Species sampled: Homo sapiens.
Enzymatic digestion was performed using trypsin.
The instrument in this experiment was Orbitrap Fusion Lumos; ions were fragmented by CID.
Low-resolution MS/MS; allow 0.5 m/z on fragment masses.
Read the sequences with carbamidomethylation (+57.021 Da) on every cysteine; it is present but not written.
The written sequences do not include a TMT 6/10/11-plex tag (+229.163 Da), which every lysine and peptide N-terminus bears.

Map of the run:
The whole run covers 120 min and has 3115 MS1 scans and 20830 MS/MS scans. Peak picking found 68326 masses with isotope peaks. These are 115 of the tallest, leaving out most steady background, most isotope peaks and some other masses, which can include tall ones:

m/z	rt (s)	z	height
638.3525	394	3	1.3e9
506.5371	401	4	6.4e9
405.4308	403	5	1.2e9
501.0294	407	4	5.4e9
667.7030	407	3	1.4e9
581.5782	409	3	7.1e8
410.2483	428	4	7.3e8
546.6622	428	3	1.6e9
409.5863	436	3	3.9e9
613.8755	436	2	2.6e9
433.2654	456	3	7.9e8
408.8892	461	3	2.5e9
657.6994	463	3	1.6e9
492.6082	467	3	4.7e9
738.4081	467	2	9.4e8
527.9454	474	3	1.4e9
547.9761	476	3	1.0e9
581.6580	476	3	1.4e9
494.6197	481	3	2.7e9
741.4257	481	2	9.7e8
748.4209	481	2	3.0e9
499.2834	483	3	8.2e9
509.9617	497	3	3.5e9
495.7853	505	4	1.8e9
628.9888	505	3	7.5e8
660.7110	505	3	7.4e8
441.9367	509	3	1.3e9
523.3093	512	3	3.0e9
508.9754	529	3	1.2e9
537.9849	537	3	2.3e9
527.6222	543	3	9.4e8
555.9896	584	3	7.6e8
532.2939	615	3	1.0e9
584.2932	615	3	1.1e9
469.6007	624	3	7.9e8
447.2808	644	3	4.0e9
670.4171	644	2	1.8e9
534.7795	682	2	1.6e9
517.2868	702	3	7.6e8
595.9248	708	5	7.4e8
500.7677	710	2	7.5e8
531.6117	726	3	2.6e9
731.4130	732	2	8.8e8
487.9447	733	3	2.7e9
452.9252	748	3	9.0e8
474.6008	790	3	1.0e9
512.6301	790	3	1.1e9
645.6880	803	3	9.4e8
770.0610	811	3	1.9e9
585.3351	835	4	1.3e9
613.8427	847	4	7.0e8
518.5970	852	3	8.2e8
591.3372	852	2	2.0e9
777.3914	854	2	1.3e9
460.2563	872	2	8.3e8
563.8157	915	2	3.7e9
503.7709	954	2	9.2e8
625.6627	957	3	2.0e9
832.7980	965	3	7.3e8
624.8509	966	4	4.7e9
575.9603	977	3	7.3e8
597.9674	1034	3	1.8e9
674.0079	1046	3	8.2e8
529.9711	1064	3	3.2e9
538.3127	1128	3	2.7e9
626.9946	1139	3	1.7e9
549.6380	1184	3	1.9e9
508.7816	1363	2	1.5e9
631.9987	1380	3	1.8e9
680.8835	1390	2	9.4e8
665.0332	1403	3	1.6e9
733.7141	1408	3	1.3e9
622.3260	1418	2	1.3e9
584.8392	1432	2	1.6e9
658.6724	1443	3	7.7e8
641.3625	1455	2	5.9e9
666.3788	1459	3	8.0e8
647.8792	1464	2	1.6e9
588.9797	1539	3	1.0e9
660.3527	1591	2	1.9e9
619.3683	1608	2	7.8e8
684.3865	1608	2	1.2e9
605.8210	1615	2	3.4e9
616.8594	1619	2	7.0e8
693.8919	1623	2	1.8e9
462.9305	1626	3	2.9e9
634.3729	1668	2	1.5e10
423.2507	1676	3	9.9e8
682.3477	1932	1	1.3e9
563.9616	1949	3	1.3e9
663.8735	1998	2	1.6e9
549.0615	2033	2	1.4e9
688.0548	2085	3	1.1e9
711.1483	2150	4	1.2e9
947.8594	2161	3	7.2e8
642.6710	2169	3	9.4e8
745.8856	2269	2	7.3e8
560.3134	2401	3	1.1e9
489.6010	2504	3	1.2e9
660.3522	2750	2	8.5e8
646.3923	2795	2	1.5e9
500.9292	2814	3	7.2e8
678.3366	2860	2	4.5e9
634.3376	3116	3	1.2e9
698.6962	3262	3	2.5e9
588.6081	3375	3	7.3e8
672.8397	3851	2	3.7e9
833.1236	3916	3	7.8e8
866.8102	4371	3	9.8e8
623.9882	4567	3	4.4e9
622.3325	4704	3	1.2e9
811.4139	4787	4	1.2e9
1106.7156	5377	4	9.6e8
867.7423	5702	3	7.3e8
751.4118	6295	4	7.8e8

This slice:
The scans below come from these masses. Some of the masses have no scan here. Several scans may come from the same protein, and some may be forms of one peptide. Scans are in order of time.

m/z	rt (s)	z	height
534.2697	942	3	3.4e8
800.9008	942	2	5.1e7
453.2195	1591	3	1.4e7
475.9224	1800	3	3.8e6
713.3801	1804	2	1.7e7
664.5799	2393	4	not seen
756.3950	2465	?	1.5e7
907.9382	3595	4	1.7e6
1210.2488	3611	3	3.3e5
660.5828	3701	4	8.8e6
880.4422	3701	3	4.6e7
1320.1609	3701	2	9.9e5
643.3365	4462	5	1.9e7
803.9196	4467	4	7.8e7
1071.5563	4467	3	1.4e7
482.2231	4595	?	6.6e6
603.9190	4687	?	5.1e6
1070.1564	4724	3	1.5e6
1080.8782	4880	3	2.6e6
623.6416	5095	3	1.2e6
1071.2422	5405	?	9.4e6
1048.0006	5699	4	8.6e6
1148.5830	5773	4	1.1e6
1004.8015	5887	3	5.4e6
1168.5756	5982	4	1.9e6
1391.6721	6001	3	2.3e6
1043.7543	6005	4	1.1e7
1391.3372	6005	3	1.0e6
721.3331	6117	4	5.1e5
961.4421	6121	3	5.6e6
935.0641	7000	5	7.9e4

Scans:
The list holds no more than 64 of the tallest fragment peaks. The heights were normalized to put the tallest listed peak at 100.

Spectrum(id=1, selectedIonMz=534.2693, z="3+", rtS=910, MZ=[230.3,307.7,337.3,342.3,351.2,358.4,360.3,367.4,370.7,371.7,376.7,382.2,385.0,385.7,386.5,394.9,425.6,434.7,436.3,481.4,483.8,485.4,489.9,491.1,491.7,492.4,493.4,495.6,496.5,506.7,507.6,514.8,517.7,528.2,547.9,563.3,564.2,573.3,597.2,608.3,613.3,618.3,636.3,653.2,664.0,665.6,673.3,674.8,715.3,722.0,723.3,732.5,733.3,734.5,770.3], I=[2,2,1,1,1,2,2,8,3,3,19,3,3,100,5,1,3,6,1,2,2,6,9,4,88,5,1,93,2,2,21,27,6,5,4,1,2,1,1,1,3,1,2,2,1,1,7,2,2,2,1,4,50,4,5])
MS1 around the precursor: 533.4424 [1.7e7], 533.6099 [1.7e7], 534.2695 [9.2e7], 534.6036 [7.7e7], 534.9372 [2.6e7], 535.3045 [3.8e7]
Annotation:
367.4: y4++
376.7: y1
385.7: b5-H3PO4++
386.5: b1
434.7: b6-H3PO4++
507.6: y2
733.3: y4
734.5: y4 isotope
Assignment: RPMSS[+79.9663]PEMK (0.90); else RPMS[+79.9663]SPEMK (0.10)
Same sequence; the site is what is uncertain.
Source protein: Host cell factor 1 (HCFC1, P51610)

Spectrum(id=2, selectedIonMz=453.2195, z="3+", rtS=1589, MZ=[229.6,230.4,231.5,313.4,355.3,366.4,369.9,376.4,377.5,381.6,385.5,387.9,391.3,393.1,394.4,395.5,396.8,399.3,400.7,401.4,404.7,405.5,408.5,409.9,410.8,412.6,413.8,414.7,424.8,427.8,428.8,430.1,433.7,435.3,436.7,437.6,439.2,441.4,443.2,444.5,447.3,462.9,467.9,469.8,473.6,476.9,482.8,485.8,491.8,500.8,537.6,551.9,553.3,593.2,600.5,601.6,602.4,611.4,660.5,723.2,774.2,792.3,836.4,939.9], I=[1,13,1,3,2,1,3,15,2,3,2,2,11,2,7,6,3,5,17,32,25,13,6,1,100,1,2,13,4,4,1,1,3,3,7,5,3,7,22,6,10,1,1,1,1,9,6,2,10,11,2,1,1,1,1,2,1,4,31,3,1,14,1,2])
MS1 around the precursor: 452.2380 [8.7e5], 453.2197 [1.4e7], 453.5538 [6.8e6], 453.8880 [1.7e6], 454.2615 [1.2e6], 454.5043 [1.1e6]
Annotation: no assignments
Assignment: unassigned

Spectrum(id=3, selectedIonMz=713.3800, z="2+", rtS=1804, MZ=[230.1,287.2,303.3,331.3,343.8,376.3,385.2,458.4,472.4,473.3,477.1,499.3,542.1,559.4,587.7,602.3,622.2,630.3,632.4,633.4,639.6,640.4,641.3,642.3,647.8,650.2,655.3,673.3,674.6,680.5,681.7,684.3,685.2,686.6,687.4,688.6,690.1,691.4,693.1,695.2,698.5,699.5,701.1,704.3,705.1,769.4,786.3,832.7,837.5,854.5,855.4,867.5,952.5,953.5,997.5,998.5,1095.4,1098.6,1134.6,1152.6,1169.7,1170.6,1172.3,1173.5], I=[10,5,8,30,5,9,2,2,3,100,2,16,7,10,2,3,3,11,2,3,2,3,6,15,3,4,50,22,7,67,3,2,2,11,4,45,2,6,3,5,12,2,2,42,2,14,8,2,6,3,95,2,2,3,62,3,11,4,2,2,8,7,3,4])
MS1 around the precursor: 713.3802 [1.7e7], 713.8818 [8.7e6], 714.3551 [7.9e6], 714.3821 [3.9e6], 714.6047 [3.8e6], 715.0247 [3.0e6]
Annotation:
303.3: a1
331.3: b1
376.3: y1
473.3: y2
499.3: y8-H3PO4++
559.4: b3
630.3: b4
640.4: y3
641.3: y4-H3PO4
698.5: y5-H3PO4
699.5: y5-H3PO4 isotope
704.3: p-H2O++
769.4: y6-H3PO4
786.3: b6
855.4: b7-H3PO4
867.5: y6
952.5: b8-H3PO4
953.5: b7
997.5: y8-H3PO4
1095.4: y8
Assignment: TPMAGVS[+79.9663]PK (0.99)
Source protein: Zinc finger protein 814 (ZNF814, B7Z6K7) (or a close relative)

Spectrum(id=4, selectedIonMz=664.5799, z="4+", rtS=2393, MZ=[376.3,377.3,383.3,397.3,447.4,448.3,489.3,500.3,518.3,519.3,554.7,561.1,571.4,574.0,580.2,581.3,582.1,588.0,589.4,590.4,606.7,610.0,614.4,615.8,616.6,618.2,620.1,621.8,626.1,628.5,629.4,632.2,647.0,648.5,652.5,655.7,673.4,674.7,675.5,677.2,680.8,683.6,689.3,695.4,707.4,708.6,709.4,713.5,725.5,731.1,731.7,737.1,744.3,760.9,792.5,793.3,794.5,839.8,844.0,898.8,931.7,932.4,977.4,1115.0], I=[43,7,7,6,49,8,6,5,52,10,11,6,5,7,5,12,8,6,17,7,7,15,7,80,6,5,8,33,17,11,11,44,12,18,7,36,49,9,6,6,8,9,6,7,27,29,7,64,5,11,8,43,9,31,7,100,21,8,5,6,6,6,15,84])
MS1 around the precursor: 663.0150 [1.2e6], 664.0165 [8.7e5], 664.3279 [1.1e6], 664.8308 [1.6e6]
Annotation:
376.3: y1
377.3: y1 isotope
447.4: y2
448.3: y2 isotope
500.3: y3-H2O
518.3: y3
519.3: y3 isotope
571.4: y4-H2O
589.4: y4
590.4: y4 isotope
695.4: b5-H3PO4
792.5: b6-H3PO4
793.3: b5
794.5: b5 isotope
839.8: y15++
977.4: b7
1115.0: y21-H3PO4++
Assignment: VSS[+79.9663]PLPSPSAM[+15.9949]TDAANSQAAAK (0.60); else VSSPLPS[+79.9663]PSAM[+15.9949]TDAANSQAAAK (0.15); else VS[+79.9663]SPLPSPSAM[+15.9949]TDAANSQAAAK (0.10)
Same sequence; the site is what is uncertain.
Source protein: Transcriptional repressor p66-beta (GATAD2B, Q8WXI9)

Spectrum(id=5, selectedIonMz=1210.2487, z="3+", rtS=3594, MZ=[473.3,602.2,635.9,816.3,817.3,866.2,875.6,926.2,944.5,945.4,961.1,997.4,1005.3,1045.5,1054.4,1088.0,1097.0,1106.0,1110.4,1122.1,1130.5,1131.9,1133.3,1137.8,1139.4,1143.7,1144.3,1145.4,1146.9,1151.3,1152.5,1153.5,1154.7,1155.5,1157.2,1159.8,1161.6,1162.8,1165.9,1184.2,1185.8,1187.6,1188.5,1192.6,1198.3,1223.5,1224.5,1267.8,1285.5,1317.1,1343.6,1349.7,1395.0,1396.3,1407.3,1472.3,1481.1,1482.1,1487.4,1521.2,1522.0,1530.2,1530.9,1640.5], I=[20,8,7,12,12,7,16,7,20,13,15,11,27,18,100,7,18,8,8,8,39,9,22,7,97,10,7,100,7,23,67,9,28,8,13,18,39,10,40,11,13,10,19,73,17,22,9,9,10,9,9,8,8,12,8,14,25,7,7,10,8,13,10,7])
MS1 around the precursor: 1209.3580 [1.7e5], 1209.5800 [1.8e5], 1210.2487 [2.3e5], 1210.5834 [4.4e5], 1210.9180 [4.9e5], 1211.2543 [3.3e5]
Annotation:
473.3: y2
816.3: b6
875.6: y15++
944.5: b7
945.4: b7 isotope
997.4: y7
1097.0: y20-H3PO4++
1110.4: y8
1146.9: b21-H2O++
1154.7: b9
1155.5: b9 isotope
1223.5: b10-H2O
1267.8: b24-H3PO4++
1407.3: y25++
1530.2: y29-H3PO4++ or b29-H3PO4++
Assignment: ELGTGEQPLSPTTATS[+79.9663]PYGGGHALAGQTS[+79.9663]PK (0.35); else ELGTGEQPLS[+79.9663]PTTATSPYGGGHALAGQTS[+79.9663]PK (0.20); else ELGTGEQPLSPTT[+79.9663]ATSPYGGGHALAGQTS[+79.9663]PK (0.10); else ELGTGEQPLSPT[+79.9663]TATSPYGGGHALAGQTS[+79.9663]PK (0.10)
Same sequence; the site is what is uncertain.
Source protein: Sterile alpha motif domain-containing protein 11 (SAMD11, Q96NU1), if the peptide is right

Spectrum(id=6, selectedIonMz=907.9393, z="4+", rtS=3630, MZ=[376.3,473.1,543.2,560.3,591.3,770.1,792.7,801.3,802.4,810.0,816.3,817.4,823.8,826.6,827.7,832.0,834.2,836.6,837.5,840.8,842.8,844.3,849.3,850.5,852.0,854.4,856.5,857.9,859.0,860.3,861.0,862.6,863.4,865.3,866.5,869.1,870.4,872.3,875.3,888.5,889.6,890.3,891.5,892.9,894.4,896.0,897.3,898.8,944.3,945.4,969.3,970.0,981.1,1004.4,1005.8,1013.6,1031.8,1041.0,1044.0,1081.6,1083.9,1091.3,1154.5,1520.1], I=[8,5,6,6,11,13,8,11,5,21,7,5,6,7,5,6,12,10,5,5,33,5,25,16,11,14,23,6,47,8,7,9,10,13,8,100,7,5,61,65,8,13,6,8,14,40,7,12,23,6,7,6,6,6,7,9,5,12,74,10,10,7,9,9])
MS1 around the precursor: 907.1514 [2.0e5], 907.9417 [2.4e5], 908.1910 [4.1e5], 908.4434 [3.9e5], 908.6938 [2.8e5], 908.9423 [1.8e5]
Annotation:
376.3: y1
591.3: y9++
770.1: y21+++
816.3: b6
826.6: y15-H3PO4++
863.4: y23+++ or y24-H3PO4+++
869.1: y5
875.3: y15++
896.0: y24+++
944.3: b7
945.4: b7 isotope
1013.6: a8
1154.5: b9 or y21++
Assignment: ELGTGEQPLS[+79.9663]PTTATSPYGGGHALAGQTS[+79.9663]PK (0.35); else ELGTGEQPLS[+79.9663]PTTATSPYGGGHALAGQT[+79.9663]SPK (0.30); else ELGTGEQPLSPTTATS[+79.9663]PYGGGHALAGQTS[+79.9663]PK (0.10); else ELGTGEQPLSPTTATS[+79.9663]PYGGGHALAGQT[+79.9663]SPK (0.10)
Same sequence; the site is what is uncertain.
Source protein: Sterile alpha motif domain-containing protein 11 (SAMD11, Q96NU1)

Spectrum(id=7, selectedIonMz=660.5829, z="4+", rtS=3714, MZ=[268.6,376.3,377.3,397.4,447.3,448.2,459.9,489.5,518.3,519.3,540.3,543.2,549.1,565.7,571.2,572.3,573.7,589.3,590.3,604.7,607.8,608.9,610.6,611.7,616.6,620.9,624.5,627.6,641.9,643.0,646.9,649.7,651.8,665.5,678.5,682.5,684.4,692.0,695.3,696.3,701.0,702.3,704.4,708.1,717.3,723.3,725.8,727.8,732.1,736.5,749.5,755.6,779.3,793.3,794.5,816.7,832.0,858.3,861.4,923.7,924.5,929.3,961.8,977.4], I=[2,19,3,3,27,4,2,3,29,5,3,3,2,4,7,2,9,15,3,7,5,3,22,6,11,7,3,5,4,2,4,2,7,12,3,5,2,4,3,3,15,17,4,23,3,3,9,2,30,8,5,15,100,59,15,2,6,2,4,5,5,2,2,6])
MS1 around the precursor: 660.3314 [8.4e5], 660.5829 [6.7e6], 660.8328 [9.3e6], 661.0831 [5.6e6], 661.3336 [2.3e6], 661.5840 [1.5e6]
Annotation:
376.3: y1
377.3: y1 isotope
447.3: y2
448.2: y2 isotope
518.3: y3
519.3: y3 isotope
589.3: y4
590.3: y4 isotope
704.4: y12++
717.3: y5
793.3: b5
832.0: y15++
861.4: b15++
977.4: b7
Assignment: VSS[+79.9663]PLPSPSAMTDAANSQAAAK (0.70); else VS[+79.9663]SPLPSPSAMTDAANSQAAAK (0.15)
Same sequence; the site is what is uncertain.
Source protein: Transcriptional repressor p66-beta (GATAD2B, Q8WXI9)

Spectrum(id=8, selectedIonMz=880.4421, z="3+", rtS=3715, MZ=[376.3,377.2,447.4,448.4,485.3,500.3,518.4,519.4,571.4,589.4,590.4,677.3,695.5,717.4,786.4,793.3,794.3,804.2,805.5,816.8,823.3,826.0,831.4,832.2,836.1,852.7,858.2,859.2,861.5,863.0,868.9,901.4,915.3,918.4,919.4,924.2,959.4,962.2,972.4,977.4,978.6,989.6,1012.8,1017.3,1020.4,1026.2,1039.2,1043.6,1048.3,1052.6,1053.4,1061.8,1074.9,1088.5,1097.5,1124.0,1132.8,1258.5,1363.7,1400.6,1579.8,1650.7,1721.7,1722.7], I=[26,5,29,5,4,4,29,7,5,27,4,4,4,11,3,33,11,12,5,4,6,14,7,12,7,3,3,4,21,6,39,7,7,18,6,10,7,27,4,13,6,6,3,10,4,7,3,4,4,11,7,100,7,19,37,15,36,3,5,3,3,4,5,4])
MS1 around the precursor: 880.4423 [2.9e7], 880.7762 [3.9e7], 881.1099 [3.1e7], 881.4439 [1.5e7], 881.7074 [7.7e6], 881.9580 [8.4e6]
Annotation:
376.3: y1
377.2: y1 isotope
447.4: y2
448.4: y2 isotope
485.3: b3-H3PO4
500.3: y3-H2O
518.4: y3
519.4: y3 isotope
571.4: y4-H2O
589.4: y4
590.4: y4 isotope
717.4: y5
786.4: y6-H2O
793.3: b5
794.3: b5 isotope
804.2: y6
816.8: b14-H2O++
826.0: b14++
832.2: y15++
861.5: b15++
901.4: y7-NH3
918.4: y7 or b16++
924.2: y17++
959.4: b7-H2O
962.2: b17++
977.4: b7
989.6: y8
1043.6: y9-NH3
1052.6: b19-H2O++
1061.8: b19++
1088.5: b20-H2O++ or b20-NH3++
1097.5: b20++
1124.0: b21-H2O++ or b21-NH3++
1132.8: b21++
1363.7: b11
1579.8: b13
1650.7: b14
1721.7: b15
1722.7: b15 isotope
Assignment: VSS[+79.9663]PLPSPSAMTDAANSQAAAK (0.75); else VS[+79.9663]SPLPSPSAMTDAANSQAAAK (0.20)
Same sequence; the site is what is uncertain.
Source protein: Transcriptional repressor p66-beta (GATAD2B, Q8WXI9)

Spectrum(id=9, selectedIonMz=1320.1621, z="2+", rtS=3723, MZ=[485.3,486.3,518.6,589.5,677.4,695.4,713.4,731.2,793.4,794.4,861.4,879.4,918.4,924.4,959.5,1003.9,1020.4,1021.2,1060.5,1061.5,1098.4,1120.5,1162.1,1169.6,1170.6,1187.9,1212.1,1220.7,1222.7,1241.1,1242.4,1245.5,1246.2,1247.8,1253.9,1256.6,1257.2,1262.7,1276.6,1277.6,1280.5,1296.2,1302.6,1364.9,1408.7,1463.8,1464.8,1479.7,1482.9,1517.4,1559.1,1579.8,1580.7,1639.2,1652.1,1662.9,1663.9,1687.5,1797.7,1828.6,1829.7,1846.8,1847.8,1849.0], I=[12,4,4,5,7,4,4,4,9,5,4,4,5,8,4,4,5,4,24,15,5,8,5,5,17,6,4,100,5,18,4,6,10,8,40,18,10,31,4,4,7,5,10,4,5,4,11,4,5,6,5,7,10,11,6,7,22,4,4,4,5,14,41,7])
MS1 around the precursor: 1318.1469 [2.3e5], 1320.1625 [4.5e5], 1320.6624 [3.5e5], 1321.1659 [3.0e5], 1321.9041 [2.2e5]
Annotation:
485.3: b3-H3PO4
486.3: b3-H3PO4 isotope
589.5: y4
695.4: b5-H3PO4
793.4: b5
794.4: b5 isotope
879.4: b7-H3PO4
918.4: y7
924.4: y17++
959.5: b7-H2O
1060.5: y9
1061.5: y9 isotope
1276.6: y11
1277.6: y11 isotope
1464.8: b12
1579.8: b13
1662.9: y15
1846.8: y17
Assignment: VSS[+79.9663]PLPSPSAMTDAANSQAAAK (0.70); else VS[+79.9663]SPLPSPSAMTDAANSQAAAK (0.15)
Same sequence; the site is what is uncertain.
Source protein: Transcriptional repressor p66-beta (GATAD2B, Q8WXI9)

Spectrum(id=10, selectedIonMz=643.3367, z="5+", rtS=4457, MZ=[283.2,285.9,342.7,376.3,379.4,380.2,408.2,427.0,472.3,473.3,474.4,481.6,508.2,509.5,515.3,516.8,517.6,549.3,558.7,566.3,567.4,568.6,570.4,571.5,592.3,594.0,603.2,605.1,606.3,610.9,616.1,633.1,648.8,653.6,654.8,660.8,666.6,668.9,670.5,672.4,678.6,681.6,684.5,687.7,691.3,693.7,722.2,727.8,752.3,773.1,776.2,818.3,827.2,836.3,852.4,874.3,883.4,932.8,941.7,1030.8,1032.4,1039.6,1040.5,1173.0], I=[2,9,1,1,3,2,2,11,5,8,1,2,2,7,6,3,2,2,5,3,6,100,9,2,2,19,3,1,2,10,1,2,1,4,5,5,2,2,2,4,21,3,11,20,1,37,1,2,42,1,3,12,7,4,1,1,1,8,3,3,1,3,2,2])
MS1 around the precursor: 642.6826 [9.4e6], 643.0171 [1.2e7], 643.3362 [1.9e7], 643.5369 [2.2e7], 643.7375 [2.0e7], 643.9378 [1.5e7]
Annotation:
285.9: y3++
427.0: y6++
473.3: y2
474.4: y2 isotope
568.6: y9++
570.4: y3
571.5: y3 isotope
684.5: y4
Assignment: YDIPATAATATS[+79.9663]PTPNPVPSVPANPPK (0.65); else YDIPATAATATSPT[+79.9663]PNPVPSVPANPPK (0.15); else YDIPATAATAT[+79.9663]SPTPNPVPSVPANPPK (0.05)
Same sequence; the site is what is uncertain.
Source protein: Host cell factor 1 (HCFC1, P51610)

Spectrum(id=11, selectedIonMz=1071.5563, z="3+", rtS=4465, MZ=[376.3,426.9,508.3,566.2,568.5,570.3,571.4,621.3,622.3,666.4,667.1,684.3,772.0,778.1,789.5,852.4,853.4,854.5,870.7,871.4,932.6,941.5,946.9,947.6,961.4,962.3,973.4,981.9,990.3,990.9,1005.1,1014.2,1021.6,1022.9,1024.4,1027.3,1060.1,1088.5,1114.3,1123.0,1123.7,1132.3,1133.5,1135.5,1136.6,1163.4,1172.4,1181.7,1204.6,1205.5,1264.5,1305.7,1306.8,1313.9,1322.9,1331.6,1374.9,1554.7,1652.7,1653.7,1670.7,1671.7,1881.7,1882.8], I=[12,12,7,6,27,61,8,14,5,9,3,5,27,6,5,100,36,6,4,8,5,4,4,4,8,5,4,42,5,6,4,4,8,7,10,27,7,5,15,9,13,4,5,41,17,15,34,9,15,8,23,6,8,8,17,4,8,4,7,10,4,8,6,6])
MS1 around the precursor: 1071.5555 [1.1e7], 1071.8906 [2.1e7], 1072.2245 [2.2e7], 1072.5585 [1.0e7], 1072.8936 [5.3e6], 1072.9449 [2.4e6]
Annotation:
376.3: y1
426.9: y6++
508.3: b2
568.5: y9++
570.3: y3
571.4: y3 isotope
621.3: b3
622.3: b3 isotope
666.4: y4-H2O or y11++
684.3: y4
772.0: y13++
789.5: b5
852.4: y6
853.4: y6 isotope
961.4: b7
962.3: b7 isotope
1005.1: y17++
1021.6: y8-NH3
1088.5: b19++
1123.0: b20-H2O++ or b20-NH3++
1133.5: b9
1135.5: y9
1136.6: y9 isotope
1172.4: b21-H2O++
1204.6: b10
1205.5: b10 isotope
1305.7: b11
1331.6: y11
1652.7: b14-H2O
1670.7: b14
1881.7: b16
1882.8: b16 isotope
Assignment: YDIPATAATATS[+79.9663]PTPNPVPSVPANPPK (0.85); else YDIPATAATATSPT[+79.9663]PNPVPSVPANPPK (0.10)
Same sequence; the site is what is uncertain.
Source protein: Host cell factor 1 (HCFC1, P51610)

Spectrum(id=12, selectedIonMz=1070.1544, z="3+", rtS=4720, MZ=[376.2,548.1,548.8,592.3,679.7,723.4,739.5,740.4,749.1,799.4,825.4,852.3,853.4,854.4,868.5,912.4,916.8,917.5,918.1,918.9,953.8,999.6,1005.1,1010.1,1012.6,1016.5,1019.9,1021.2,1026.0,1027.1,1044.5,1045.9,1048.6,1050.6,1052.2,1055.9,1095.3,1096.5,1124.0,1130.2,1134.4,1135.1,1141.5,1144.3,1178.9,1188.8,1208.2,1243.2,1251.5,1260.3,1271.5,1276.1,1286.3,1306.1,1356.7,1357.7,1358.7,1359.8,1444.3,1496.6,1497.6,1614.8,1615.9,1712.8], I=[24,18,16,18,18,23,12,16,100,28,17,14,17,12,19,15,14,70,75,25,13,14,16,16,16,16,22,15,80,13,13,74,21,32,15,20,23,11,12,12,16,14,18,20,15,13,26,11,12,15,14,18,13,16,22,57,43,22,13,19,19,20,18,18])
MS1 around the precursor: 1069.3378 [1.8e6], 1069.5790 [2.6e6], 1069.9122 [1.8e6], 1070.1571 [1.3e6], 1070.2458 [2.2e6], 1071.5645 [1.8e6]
Annotation:
376.2: y1
592.3: y3
679.7: b12++
723.4: y4
749.1: y10++
799.4: y11++
852.3: y5
853.4: b7
854.4: b7 isotope
917.5: y13-H2O++
999.6: a9
1130.2: b20-H3PO4++
1135.1: y17++
1141.5: y7
1178.9: b20++ or y18++
1260.3: b22-H3PO4++
1306.1: y21++
1357.7: b12
1358.7: b12 isotope
1496.6: y10
1497.6: y10 isotope
1614.8: b15-H3PO4
1615.9: b15-H3PO4 isotope
1712.8: b15
Assignment: LAALALASSENSS[+79.9663]STPEECEEMSEK (0.20); else LAALALASSENSSS[+79.9663]TPEECEEMSEK (0.20); else LAALALASSENS[+79.9663]SSTPEECEEMSEK (0.15); else LAALALASS[+79.9663]ENSSSTPEECEEMSEK (0.15)
Same sequence; the site is what is uncertain.
Source protein: Nucleolar protein 56 (NOP56, O00567), if the peptide is right

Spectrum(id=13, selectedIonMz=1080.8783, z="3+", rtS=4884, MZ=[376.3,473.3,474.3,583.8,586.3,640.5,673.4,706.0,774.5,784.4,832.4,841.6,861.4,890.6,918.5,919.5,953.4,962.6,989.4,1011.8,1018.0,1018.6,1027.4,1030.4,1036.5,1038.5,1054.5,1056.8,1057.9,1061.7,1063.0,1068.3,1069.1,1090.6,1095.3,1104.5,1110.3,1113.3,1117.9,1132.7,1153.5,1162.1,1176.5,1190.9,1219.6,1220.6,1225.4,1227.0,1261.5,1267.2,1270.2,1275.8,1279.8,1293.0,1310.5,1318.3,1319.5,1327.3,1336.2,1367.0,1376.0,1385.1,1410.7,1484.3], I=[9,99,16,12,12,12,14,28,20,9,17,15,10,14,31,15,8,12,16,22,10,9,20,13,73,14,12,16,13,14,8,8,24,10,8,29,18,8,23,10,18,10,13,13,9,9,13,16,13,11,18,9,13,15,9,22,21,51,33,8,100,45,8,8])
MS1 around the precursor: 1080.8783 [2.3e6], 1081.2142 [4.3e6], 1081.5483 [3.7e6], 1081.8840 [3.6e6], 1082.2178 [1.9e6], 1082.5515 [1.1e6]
Annotation:
376.3: y1
473.3: y2
474.3: y2 isotope
583.8: b6++
586.3: y3
640.5: b7++
673.4: y4
706.0: b8++
774.5: y5
841.6: b11-H3PO4++
861.4: y6
890.6: b11++ or b4-H2O
918.5: y7
919.5: y7 isotope
962.6: b13-H3PO4++
989.4: y8
1011.8: b13++
1090.6: y9
1113.3: b16-H3PO4++
1162.1: b16++
1190.9: b17++
1219.6: y10
1279.8: b7
1376.0: b21-H2O++ or b21-NH3++
1385.1: b21++
1410.7: b8
Assignment: SFSKEELMSS[+79.9663]DLEETAGSTSIPK (0.55); else SFSKEELMS[+79.9663]SDLEETAGSTSIPK (0.40)
Same sequence; the site is what is uncertain.
Source protein: Nucleolar protein 56 (NOP56, O00567)

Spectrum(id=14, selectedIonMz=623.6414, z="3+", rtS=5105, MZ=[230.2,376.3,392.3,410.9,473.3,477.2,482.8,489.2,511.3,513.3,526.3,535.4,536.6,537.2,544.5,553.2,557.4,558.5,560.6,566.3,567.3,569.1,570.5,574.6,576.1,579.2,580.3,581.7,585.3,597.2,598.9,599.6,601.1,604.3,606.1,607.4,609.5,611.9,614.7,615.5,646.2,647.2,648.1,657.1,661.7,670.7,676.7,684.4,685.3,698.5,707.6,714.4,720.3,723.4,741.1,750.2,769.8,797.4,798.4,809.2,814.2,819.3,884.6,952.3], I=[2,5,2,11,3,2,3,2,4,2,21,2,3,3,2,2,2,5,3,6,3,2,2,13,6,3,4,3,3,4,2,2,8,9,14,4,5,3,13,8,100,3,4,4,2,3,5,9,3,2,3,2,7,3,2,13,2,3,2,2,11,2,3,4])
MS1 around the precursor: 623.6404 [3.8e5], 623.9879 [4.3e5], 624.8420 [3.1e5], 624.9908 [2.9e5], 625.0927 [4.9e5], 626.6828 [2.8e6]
Annotation:
477.2: y5-H3PO4
544.5: y10-H3PO4++
574.6: b8++
648.1: b9++
684.4: b4
685.3: b4 isotope
750.2: b11++
797.4: b5
814.2: b12++
819.3: y7
Assignment: EPVEIPRPFGFQS[+79.9663]G (0.99)
Source protein: Testis-specific Y-encoded-like protein 1 (TSPYL1, Q9H0U9)

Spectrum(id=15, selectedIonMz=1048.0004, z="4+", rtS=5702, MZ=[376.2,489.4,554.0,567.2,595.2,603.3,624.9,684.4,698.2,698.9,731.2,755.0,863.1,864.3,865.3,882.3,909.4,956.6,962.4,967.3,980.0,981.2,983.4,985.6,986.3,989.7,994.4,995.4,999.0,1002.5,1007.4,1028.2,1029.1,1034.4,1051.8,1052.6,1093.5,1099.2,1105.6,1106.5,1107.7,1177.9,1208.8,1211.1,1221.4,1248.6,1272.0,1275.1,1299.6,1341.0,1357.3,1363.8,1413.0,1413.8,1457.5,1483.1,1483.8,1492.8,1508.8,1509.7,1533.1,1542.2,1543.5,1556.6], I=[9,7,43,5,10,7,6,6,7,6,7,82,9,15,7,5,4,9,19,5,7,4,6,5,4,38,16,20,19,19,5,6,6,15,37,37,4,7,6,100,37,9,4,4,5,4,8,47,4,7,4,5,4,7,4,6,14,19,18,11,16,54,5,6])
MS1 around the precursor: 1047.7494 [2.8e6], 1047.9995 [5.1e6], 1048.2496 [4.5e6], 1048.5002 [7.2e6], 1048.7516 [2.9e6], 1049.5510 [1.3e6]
Annotation:
376.2: y1
489.4: y2
554.0: y7++
603.3: y8++
624.9: b9++
755.0: b11++
909.4: b14++
994.4: y16-H3PO4++ or b16-NH3++
1002.5: b16++
1034.4: y16-H2O++
1051.8: b17++
1106.5: y7
1107.7: y7 isotope
1248.6: b9
1363.8: y10
1508.8: b11
1509.7: b11 isotope
1533.1: b26-H2O++ or b26-NH3++
Assignment: GTNVM[+15.9949]VTHYFLPPDDAVPS[+79.9663]DDDLGTVPDYNQLK with an M+1 precursor (0.80); else GTNVM[+15.9949]VTHYFLPPDDAVPSDDDLGT[+79.9663]VPDYNQLK with an M+1 precursor (0.05)
Same sequence; the site is what is uncertain.
Source protein: Host cell factor 1 (HCFC1, P51610)

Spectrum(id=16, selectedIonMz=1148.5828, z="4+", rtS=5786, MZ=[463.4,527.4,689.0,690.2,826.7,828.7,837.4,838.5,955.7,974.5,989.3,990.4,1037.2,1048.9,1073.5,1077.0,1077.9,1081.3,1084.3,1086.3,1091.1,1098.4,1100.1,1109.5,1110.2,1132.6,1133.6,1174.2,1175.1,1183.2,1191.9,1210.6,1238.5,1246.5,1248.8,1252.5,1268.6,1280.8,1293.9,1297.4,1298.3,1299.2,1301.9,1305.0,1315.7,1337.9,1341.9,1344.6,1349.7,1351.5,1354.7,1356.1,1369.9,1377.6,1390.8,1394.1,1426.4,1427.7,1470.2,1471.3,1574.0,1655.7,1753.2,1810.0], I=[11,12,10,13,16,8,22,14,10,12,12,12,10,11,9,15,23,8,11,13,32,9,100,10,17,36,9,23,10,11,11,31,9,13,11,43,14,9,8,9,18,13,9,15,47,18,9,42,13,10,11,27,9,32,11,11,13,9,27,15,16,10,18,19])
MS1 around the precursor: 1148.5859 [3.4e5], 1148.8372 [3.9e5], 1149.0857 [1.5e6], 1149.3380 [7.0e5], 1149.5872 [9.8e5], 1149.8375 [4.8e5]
Annotation:
463.4: y2
527.4: b3
826.7: b11++
837.4: y5
838.5: y5 isotope
955.7: b13++
974.5: y6
1183.2: b17-H2O++
1191.9: b17++
1210.6: y19-H2O++
1248.8: b18++
1252.5: b29+++
1298.3: b19++
1341.9: y21++
1390.8: y10
1753.2: b27++
Assignment: SPLPPEEEAKDEEEDQTLVNLDTYTSDLHFQVSK (0.90)
Source protein: Heterogeneous nuclear ribonucleoprotein U-like protein 2 (HNRNPUL2, Q1KMD3)

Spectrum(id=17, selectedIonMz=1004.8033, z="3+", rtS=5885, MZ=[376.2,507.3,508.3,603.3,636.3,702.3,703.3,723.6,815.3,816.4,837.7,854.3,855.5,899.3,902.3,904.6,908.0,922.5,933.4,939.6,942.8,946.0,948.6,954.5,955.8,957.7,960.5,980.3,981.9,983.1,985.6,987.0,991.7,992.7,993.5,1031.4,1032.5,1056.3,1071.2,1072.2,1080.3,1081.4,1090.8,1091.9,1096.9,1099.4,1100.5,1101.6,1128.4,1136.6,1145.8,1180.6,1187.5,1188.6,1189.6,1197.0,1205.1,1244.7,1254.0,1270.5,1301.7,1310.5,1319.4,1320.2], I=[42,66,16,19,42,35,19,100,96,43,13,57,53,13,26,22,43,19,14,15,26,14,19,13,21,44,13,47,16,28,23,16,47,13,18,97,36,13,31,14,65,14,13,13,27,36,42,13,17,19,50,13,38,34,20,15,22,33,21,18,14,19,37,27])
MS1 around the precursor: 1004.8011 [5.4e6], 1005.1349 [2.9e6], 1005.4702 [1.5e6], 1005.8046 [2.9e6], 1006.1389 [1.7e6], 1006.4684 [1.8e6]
Annotation:
376.2: y1
507.3: y2
508.3: y2 isotope
603.3: b4
636.3: y3
702.3: b5
703.3: b5 isotope
815.3: b6
816.4: b6 isotope
854.3: y5
902.3: b7
908.0: y14++
957.7: b17-H3PO4++
991.7: y15++
1031.4: b8
1032.5: b8 isotope
1056.3: y16++
1080.3: b18++
1096.9: b19-H3PO4++
1099.4: y17++
1100.5: b9-H3PO4
1101.6: b9-H3PO4 isotope
1136.6: b19-H2O++
1145.8: b19++
1187.5: y8
1188.6: y8 isotope
1254.0: b21++
1270.5: b22-H3PO4++
1319.4: b22++
Assignment: ASSQVLSES[+79.9663]PSQDSLDAFMSEMK (0.60); else ASSQVLSESPS[+79.9663]QDSLDAFMSEMK (0.20); else ASSQVLSESPSQDS[+79.9663]LDAFMSEMK (0.15)
Same sequence; the site is what is uncertain.
Source protein: Kanadaptin (SLC4A1AP, Q9BWU0)

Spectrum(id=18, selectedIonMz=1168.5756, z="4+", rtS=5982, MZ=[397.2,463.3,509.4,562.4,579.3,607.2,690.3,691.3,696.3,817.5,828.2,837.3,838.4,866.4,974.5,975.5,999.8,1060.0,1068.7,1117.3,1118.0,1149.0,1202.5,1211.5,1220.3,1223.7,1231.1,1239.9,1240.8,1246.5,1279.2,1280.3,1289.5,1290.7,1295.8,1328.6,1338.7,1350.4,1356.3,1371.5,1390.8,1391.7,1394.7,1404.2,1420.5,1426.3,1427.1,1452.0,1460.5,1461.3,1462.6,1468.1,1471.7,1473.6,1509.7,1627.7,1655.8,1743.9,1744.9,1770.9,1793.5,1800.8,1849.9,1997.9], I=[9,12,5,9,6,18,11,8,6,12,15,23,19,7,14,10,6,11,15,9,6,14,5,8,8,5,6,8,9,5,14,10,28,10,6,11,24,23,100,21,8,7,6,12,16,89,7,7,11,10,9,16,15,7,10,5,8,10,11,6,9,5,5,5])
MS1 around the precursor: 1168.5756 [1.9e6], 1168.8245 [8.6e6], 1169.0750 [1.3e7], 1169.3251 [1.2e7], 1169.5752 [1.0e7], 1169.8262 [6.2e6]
Relative to scan 16, this peptide measures about 79.97 Da heavier. The peaks in common include that scan's y2, y5, y6 and y10. Shifted by that mass, divided by the ion's charge: that scan's b3 to 607.2, b11++ to 866.4.
Annotation:
397.2: b1
463.3: y2
562.4: y3
579.3: a3
607.2: b3
690.3: y4
696.3: y10++
817.5: b11-H3PO4++
828.2: y12++
837.3: y5
866.4: b11++
974.5: y6
975.5: y6 isotope
1060.0: b14++
1068.7: b15-H3PO4++
1117.3: b15++
1202.5: y8
1239.9: b18-H3PO4++
1246.5: b29-H3PO4+++
1289.5: y9
1290.7: y9 isotope
1390.8: y10
1391.7: y10 isotope
1452.0: b21++
1460.5: b22-H3PO4++
1743.9: b27-H3PO4++
1800.8: b28-H3PO4++
Assignment: S[+79.9663]PLPPEEEAKDEEEDQTLVNLDTYTSDLHFQVSK (0.99)
Source protein: Heterogeneous nuclear ribonucleoprotein U-like protein 2 (HNRNPUL2, Q1KMD3)

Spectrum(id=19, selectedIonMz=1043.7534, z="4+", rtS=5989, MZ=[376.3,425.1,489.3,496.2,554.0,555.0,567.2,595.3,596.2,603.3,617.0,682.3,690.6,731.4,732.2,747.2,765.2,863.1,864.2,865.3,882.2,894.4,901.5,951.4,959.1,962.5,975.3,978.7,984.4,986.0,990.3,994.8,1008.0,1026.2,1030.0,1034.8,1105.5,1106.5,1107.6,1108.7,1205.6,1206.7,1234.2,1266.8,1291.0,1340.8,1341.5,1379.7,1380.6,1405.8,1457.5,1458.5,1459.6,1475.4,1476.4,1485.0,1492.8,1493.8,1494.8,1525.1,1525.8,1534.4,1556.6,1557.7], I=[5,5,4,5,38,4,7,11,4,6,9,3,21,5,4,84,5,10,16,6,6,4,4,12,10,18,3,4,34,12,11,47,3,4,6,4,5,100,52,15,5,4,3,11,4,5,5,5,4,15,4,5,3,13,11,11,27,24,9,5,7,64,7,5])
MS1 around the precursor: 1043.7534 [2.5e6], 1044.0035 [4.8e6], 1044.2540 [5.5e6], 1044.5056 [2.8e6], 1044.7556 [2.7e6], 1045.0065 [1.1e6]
Annotation:
489.3: y2
554.0: y7++
603.3: y8++
617.0: y3 or b9++
682.3: y10++
690.6: b10++
731.4: y4
747.2: b11++
894.4: y5
901.5: b14++
959.1: b15++
994.8: b16++ or y15++
1106.5: y7
1107.6: y7 isotope
1205.6: y8
1206.7: y8 isotope
1291.0: b21++
1340.8: y22++
1379.7: b10
1380.6: b10 isotope
1485.0: b26-H3PO4++
1492.8: b11
1493.8: b11 isotope
Assignment: GTNVMVTHYFLPPDDAVPS[+79.9663]DDDLGTVPDYNQLK (0.90); else GTNVMVTHYFLPPDDAVPSDDDLGT[+79.9663]VPDYNQLK (0.10)
Same sequence; the site is what is uncertain.
Source protein: Host cell factor 1 (HCFC1, P51610)

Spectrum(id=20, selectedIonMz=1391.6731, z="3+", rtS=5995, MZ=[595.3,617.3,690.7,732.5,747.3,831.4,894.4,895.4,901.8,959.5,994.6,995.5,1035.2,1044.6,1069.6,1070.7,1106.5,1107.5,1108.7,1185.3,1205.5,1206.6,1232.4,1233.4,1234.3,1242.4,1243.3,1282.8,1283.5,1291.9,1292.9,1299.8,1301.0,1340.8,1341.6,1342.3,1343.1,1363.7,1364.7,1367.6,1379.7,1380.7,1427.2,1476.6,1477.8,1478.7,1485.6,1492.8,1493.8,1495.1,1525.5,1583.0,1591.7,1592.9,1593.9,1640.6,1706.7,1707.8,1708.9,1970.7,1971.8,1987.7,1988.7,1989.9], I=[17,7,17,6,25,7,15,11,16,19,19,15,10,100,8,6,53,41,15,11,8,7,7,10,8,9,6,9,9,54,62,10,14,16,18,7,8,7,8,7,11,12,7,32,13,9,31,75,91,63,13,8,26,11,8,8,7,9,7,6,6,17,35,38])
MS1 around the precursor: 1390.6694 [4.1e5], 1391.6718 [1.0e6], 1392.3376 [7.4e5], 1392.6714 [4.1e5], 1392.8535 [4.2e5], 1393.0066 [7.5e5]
Relative to scan 19, this peptide measures about 1.01 Da heavier. The peaks in common include scan 19's b10, b10++, b11, b11++, b14++ and b15++.
Annotation:
617.3: y3
690.7: b10++
747.3: b11++
831.4: b6
901.8: b14++
959.5: b15++
994.6: b16++
1035.2: b17-H2O++ or y16-H2O++
1069.6: b8
1070.7: b8 isotope
1232.4: b9
1233.4: b20++
1242.4: b21-H3PO4++
1283.5: y21-H2O++
1292.9: y21++
1299.8: b22-H3PO4++
1341.6: y22++
1364.7: y10
1379.7: b10
1477.8: y11
1478.7: y11 isotope
1492.8: b11
1707.8: y13
1708.9: y13 isotope
1987.7: b16
Assignment: GTNVMVTHYFLPPDDAVPS[+79.9663]DDDLGTVPDYN[+0.9840]QLK (0.55); else GTNVMVTHYFLPPDDAVPS[+79.9663]DDDLGTVPDYNQLK with an M+1 precursor (0.15); else GTN[+0.9840]VMVTHYFLPPDDAVPS[+79.9663]DDDLGTVPDYNQLK (0.15)
Either deamidation, or the instrument picked a heavier isotope.
Source protein: Host cell factor 1 (HCFC1, P51610)

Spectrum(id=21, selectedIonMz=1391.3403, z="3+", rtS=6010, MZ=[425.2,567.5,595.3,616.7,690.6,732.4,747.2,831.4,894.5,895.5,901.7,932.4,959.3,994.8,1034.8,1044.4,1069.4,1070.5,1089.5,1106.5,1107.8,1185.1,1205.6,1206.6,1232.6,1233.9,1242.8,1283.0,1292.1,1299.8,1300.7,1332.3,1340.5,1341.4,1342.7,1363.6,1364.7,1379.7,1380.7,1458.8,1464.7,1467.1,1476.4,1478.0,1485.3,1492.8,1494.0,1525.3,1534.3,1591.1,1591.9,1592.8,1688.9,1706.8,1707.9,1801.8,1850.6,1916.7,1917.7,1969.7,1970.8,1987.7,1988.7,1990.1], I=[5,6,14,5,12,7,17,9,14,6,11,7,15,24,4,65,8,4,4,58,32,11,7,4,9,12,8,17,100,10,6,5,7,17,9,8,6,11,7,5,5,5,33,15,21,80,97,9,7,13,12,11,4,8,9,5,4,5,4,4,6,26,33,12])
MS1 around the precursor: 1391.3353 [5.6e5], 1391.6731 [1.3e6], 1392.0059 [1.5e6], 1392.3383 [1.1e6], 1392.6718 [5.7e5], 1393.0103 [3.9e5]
Same neutral mass as scan 19, in a different charge state and at about the same time. Shared peaks include scan 19's b11, b11++, b14++, b15++, y5, y7, y8 and y22++.
Annotation:
616.7: b9++
690.6: b10++
732.4: b5
747.2: b11++
831.4: b6
894.5: y5
895.5: y5 isotope
901.7: b14++
932.4: b7
959.3: b15++
1044.4: b17++
1069.4: b8
1070.5: b8 isotope
1089.5: y7-NH3
1106.5: y7
1185.1: b20-H3PO4++
1205.6: y8
1206.6: y8 isotope
1232.6: b9
1233.9: b20++
1283.0: y21-H2O++ or b21-NH3++
1292.1: y21++
1299.8: b22-H3PO4++
1340.5: y22++
1363.6: y10
1364.7: y10 isotope
1379.7: b10
1380.7: b10 isotope
1458.8: y11-H2O
1464.7: a11
1476.4: y11
1492.8: b11
1591.1: b28-H3PO4++
1688.9: y13-H2O
1706.8: y13
1707.9: y13 isotope
1801.8: b14
1916.7: b15
1917.7: b15 isotope
Assignment: GTNVMVTHYFLPPDDAVPS[+79.9663]DDDLGTVPDYNQLK (0.95)
Source protein: Host cell factor 1 (HCFC1, P51610)

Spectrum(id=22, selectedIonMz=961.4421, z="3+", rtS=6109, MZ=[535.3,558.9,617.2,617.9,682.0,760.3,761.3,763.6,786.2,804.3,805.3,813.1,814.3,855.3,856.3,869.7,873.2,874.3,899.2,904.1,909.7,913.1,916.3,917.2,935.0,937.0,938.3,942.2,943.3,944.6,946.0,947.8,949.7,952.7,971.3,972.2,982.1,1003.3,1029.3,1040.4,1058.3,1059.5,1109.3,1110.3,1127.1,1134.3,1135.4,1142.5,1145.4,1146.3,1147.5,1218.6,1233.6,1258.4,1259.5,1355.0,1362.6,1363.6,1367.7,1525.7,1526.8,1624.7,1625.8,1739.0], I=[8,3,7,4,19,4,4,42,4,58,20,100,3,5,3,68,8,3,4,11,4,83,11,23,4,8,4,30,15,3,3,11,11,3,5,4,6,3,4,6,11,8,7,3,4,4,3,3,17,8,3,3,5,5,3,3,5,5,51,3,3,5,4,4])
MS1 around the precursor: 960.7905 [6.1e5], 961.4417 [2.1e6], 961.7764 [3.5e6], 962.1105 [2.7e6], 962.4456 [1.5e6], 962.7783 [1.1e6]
Annotation:
535.3: y4
682.0: b12++
760.3: b6
763.6: b13++
804.3: y7
805.3: y7 isotope
813.1: b14++
869.7: b15++
904.1: b16-H2O++
913.1: b16++
916.3: b8
935.0: y17-H3PO4++
947.8: b17-H2O++
971.3: y8
972.2: y8 isotope
1058.3: y9
1059.5: y9 isotope
1145.4: y10
1146.3: y10 isotope
1233.6: b11
1258.4: y11
1362.6: b12
1363.6: b12 isotope
1525.7: b13
1526.8: b13 isotope
1624.7: b14
1625.8: b14 isotope
Assignment: SESGGLGVSMVEYVLSSS[+79.9663]PGDSCLR (0.95)
Source protein: Pumilio homolog 1 (PUM1, Q14671)

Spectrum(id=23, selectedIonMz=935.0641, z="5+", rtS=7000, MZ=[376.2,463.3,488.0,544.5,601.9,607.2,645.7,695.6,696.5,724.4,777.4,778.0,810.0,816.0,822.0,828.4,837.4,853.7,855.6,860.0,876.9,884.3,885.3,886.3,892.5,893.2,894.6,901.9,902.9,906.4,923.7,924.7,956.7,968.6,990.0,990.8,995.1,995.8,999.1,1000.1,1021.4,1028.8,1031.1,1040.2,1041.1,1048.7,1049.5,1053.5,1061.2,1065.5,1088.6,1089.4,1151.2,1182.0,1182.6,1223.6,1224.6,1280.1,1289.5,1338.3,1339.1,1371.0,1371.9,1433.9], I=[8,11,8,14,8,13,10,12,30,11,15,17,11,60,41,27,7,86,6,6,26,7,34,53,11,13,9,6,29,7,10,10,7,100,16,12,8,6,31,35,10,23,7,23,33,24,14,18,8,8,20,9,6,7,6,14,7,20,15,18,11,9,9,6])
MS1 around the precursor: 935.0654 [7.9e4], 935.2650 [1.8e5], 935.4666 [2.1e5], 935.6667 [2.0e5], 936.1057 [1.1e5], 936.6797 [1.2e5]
Same neutral mass as scan 18, at another charge, but 17 min later. Shared peaks include scan 18's b3, y2 and y5.
Annotation:
376.2: y1
463.3: y2
488.0: y6++
544.5: y7++ or y3-H2O
601.9: y8++
607.2: b3
645.7: y9++
777.4: y11++
837.4: y5
885.3: y13++
956.7: y6-H2O
999.1: y15++
1048.7: y16++
1289.5: b19-H3PO4++ or y9
1338.3: b19++
1371.0: b31+++ or b32-H3PO4+++
Assignment: S[+79.9663]PLPPEEEAKDEEEDQTLVNLDTYTSDLHFQVSK (0.90); else SPLPPEEEAKDEEEDQT[+79.9663]LVNLDTYTSDLHFQVSK (0.05)
Same sequence; the site is what is uncertain.
Source protein: Heterogeneous nuclear ribonucleoprotein U-like protein 2 (HNRNPUL2, Q1KMD3)

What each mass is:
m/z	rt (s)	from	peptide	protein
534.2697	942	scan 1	RPMSS[+79.9663]PEMK (site uncertain)	HCFC1
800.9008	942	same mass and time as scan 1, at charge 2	RPMSS[+79.9663]PEMK (site uncertain)	HCFC1
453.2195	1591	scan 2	not assigned	-
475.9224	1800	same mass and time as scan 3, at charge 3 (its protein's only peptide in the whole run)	TPMAGVS[+79.9663]PK	ZNF814 (or a close relative) (rests on one peptide)
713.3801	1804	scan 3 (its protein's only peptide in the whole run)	TPMAGVS[+79.9663]PK	ZNF814 (or a close relative) (rests on one peptide)
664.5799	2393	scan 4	VSS[+79.9663]PLPSPSAM[+15.9949]TDAANSQAAAK (site uncertain)	GATAD2B
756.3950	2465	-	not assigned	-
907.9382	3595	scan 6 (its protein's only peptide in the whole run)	ELGTGEQPLS[+79.9663]PTTATSPYGGGHALAGQTS[+79.9663]PK (site uncertain)	SAMD11 (rests on one peptide)
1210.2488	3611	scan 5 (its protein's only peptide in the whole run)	ELGTGEQPLSPTTATS[+79.9663]PYGGGHALAGQTS[+79.9663]PK (only a guess)	SAMD11, if the peptide is right (rests on one peptide)
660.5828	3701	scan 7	VSS[+79.9663]PLPSPSAMTDAANSQAAAK (site uncertain)	GATAD2B
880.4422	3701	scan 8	VSS[+79.9663]PLPSPSAMTDAANSQAAAK (site uncertain)	GATAD2B
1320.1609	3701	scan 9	VSS[+79.9663]PLPSPSAMTDAANSQAAAK (site uncertain)	GATAD2B
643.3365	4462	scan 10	YDIPATAATATS[+79.9663]PTPNPVPSVPANPPK (site uncertain)	HCFC1
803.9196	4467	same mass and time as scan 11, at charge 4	YDIPATAATATS[+79.9663]PTPNPVPSVPANPPK (site uncertain)	HCFC1
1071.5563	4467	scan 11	YDIPATAATATS[+79.9663]PTPNPVPSVPANPPK (site uncertain)	HCFC1
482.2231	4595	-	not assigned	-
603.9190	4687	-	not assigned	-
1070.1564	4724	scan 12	LAALALASSENSS[+79.9663]STPEECEEMSEK (only a guess)	NOP56, if the peptide is right
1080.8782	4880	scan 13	SFSKEELMSS[+79.9663]DLEETAGSTSIPK (site uncertain)	NOP56
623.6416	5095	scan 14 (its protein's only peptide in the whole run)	EPVEIPRPFGFQS[+79.9663]G	TSPYL1 (rests on one peptide)
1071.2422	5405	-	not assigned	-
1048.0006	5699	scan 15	GTNVM[+15.9949]VTHYFLPPDDAVPS[+79.9663]DDDLGTVPDYNQLK with an M+1 precursor (site uncertain)	HCFC1
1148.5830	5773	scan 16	SPLPPEEEAKDEEEDQTLVNLDTYTSDLHFQVSK	HNRNPUL2
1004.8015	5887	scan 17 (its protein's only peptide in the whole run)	ASSQVLSES[+79.9663]PSQDSLDAFMSEMK (site uncertain)	SLC4A1AP (rests on one peptide)
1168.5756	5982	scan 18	S[+79.9663]PLPPEEEAKDEEEDQTLVNLDTYTSDLHFQVSK	HNRNPUL2
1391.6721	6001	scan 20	GTNVMVTHYFLPPDDAVPS[+79.9663]DDDLGTVPDYN[+0.9840]QLK (uncertain)	HCFC1
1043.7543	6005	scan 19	GTNVMVTHYFLPPDDAVPS[+79.9663]DDDLGTVPDYNQLK (site uncertain)	HCFC1
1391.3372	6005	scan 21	GTNVMVTHYFLPPDDAVPS[+79.9663]DDDLGTVPDYNQLK	HCFC1
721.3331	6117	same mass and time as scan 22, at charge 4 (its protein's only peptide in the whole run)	SESGGLGVSMVEYVLSSS[+79.9663]PGDSCLR	PUM1 (rests on one peptide)
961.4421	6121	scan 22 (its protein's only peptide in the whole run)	SESGGLGVSMVEYVLSSS[+79.9663]PGDSCLR	PUM1 (rests on one peptide)
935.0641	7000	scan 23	S[+79.9663]PLPPEEEAKDEEEDQTLVNLDTYTSDLHFQVSK (site uncertain)	HNRNPUL2

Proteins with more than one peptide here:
- Scans 1, 10, 11, 15, 19, 20 and 21: 3 peptides of Host cell factor 1 (HCFC1, P51610). These scans cover residues 400-426, 1820-1852 and 2016-2024 of its 2035 residues.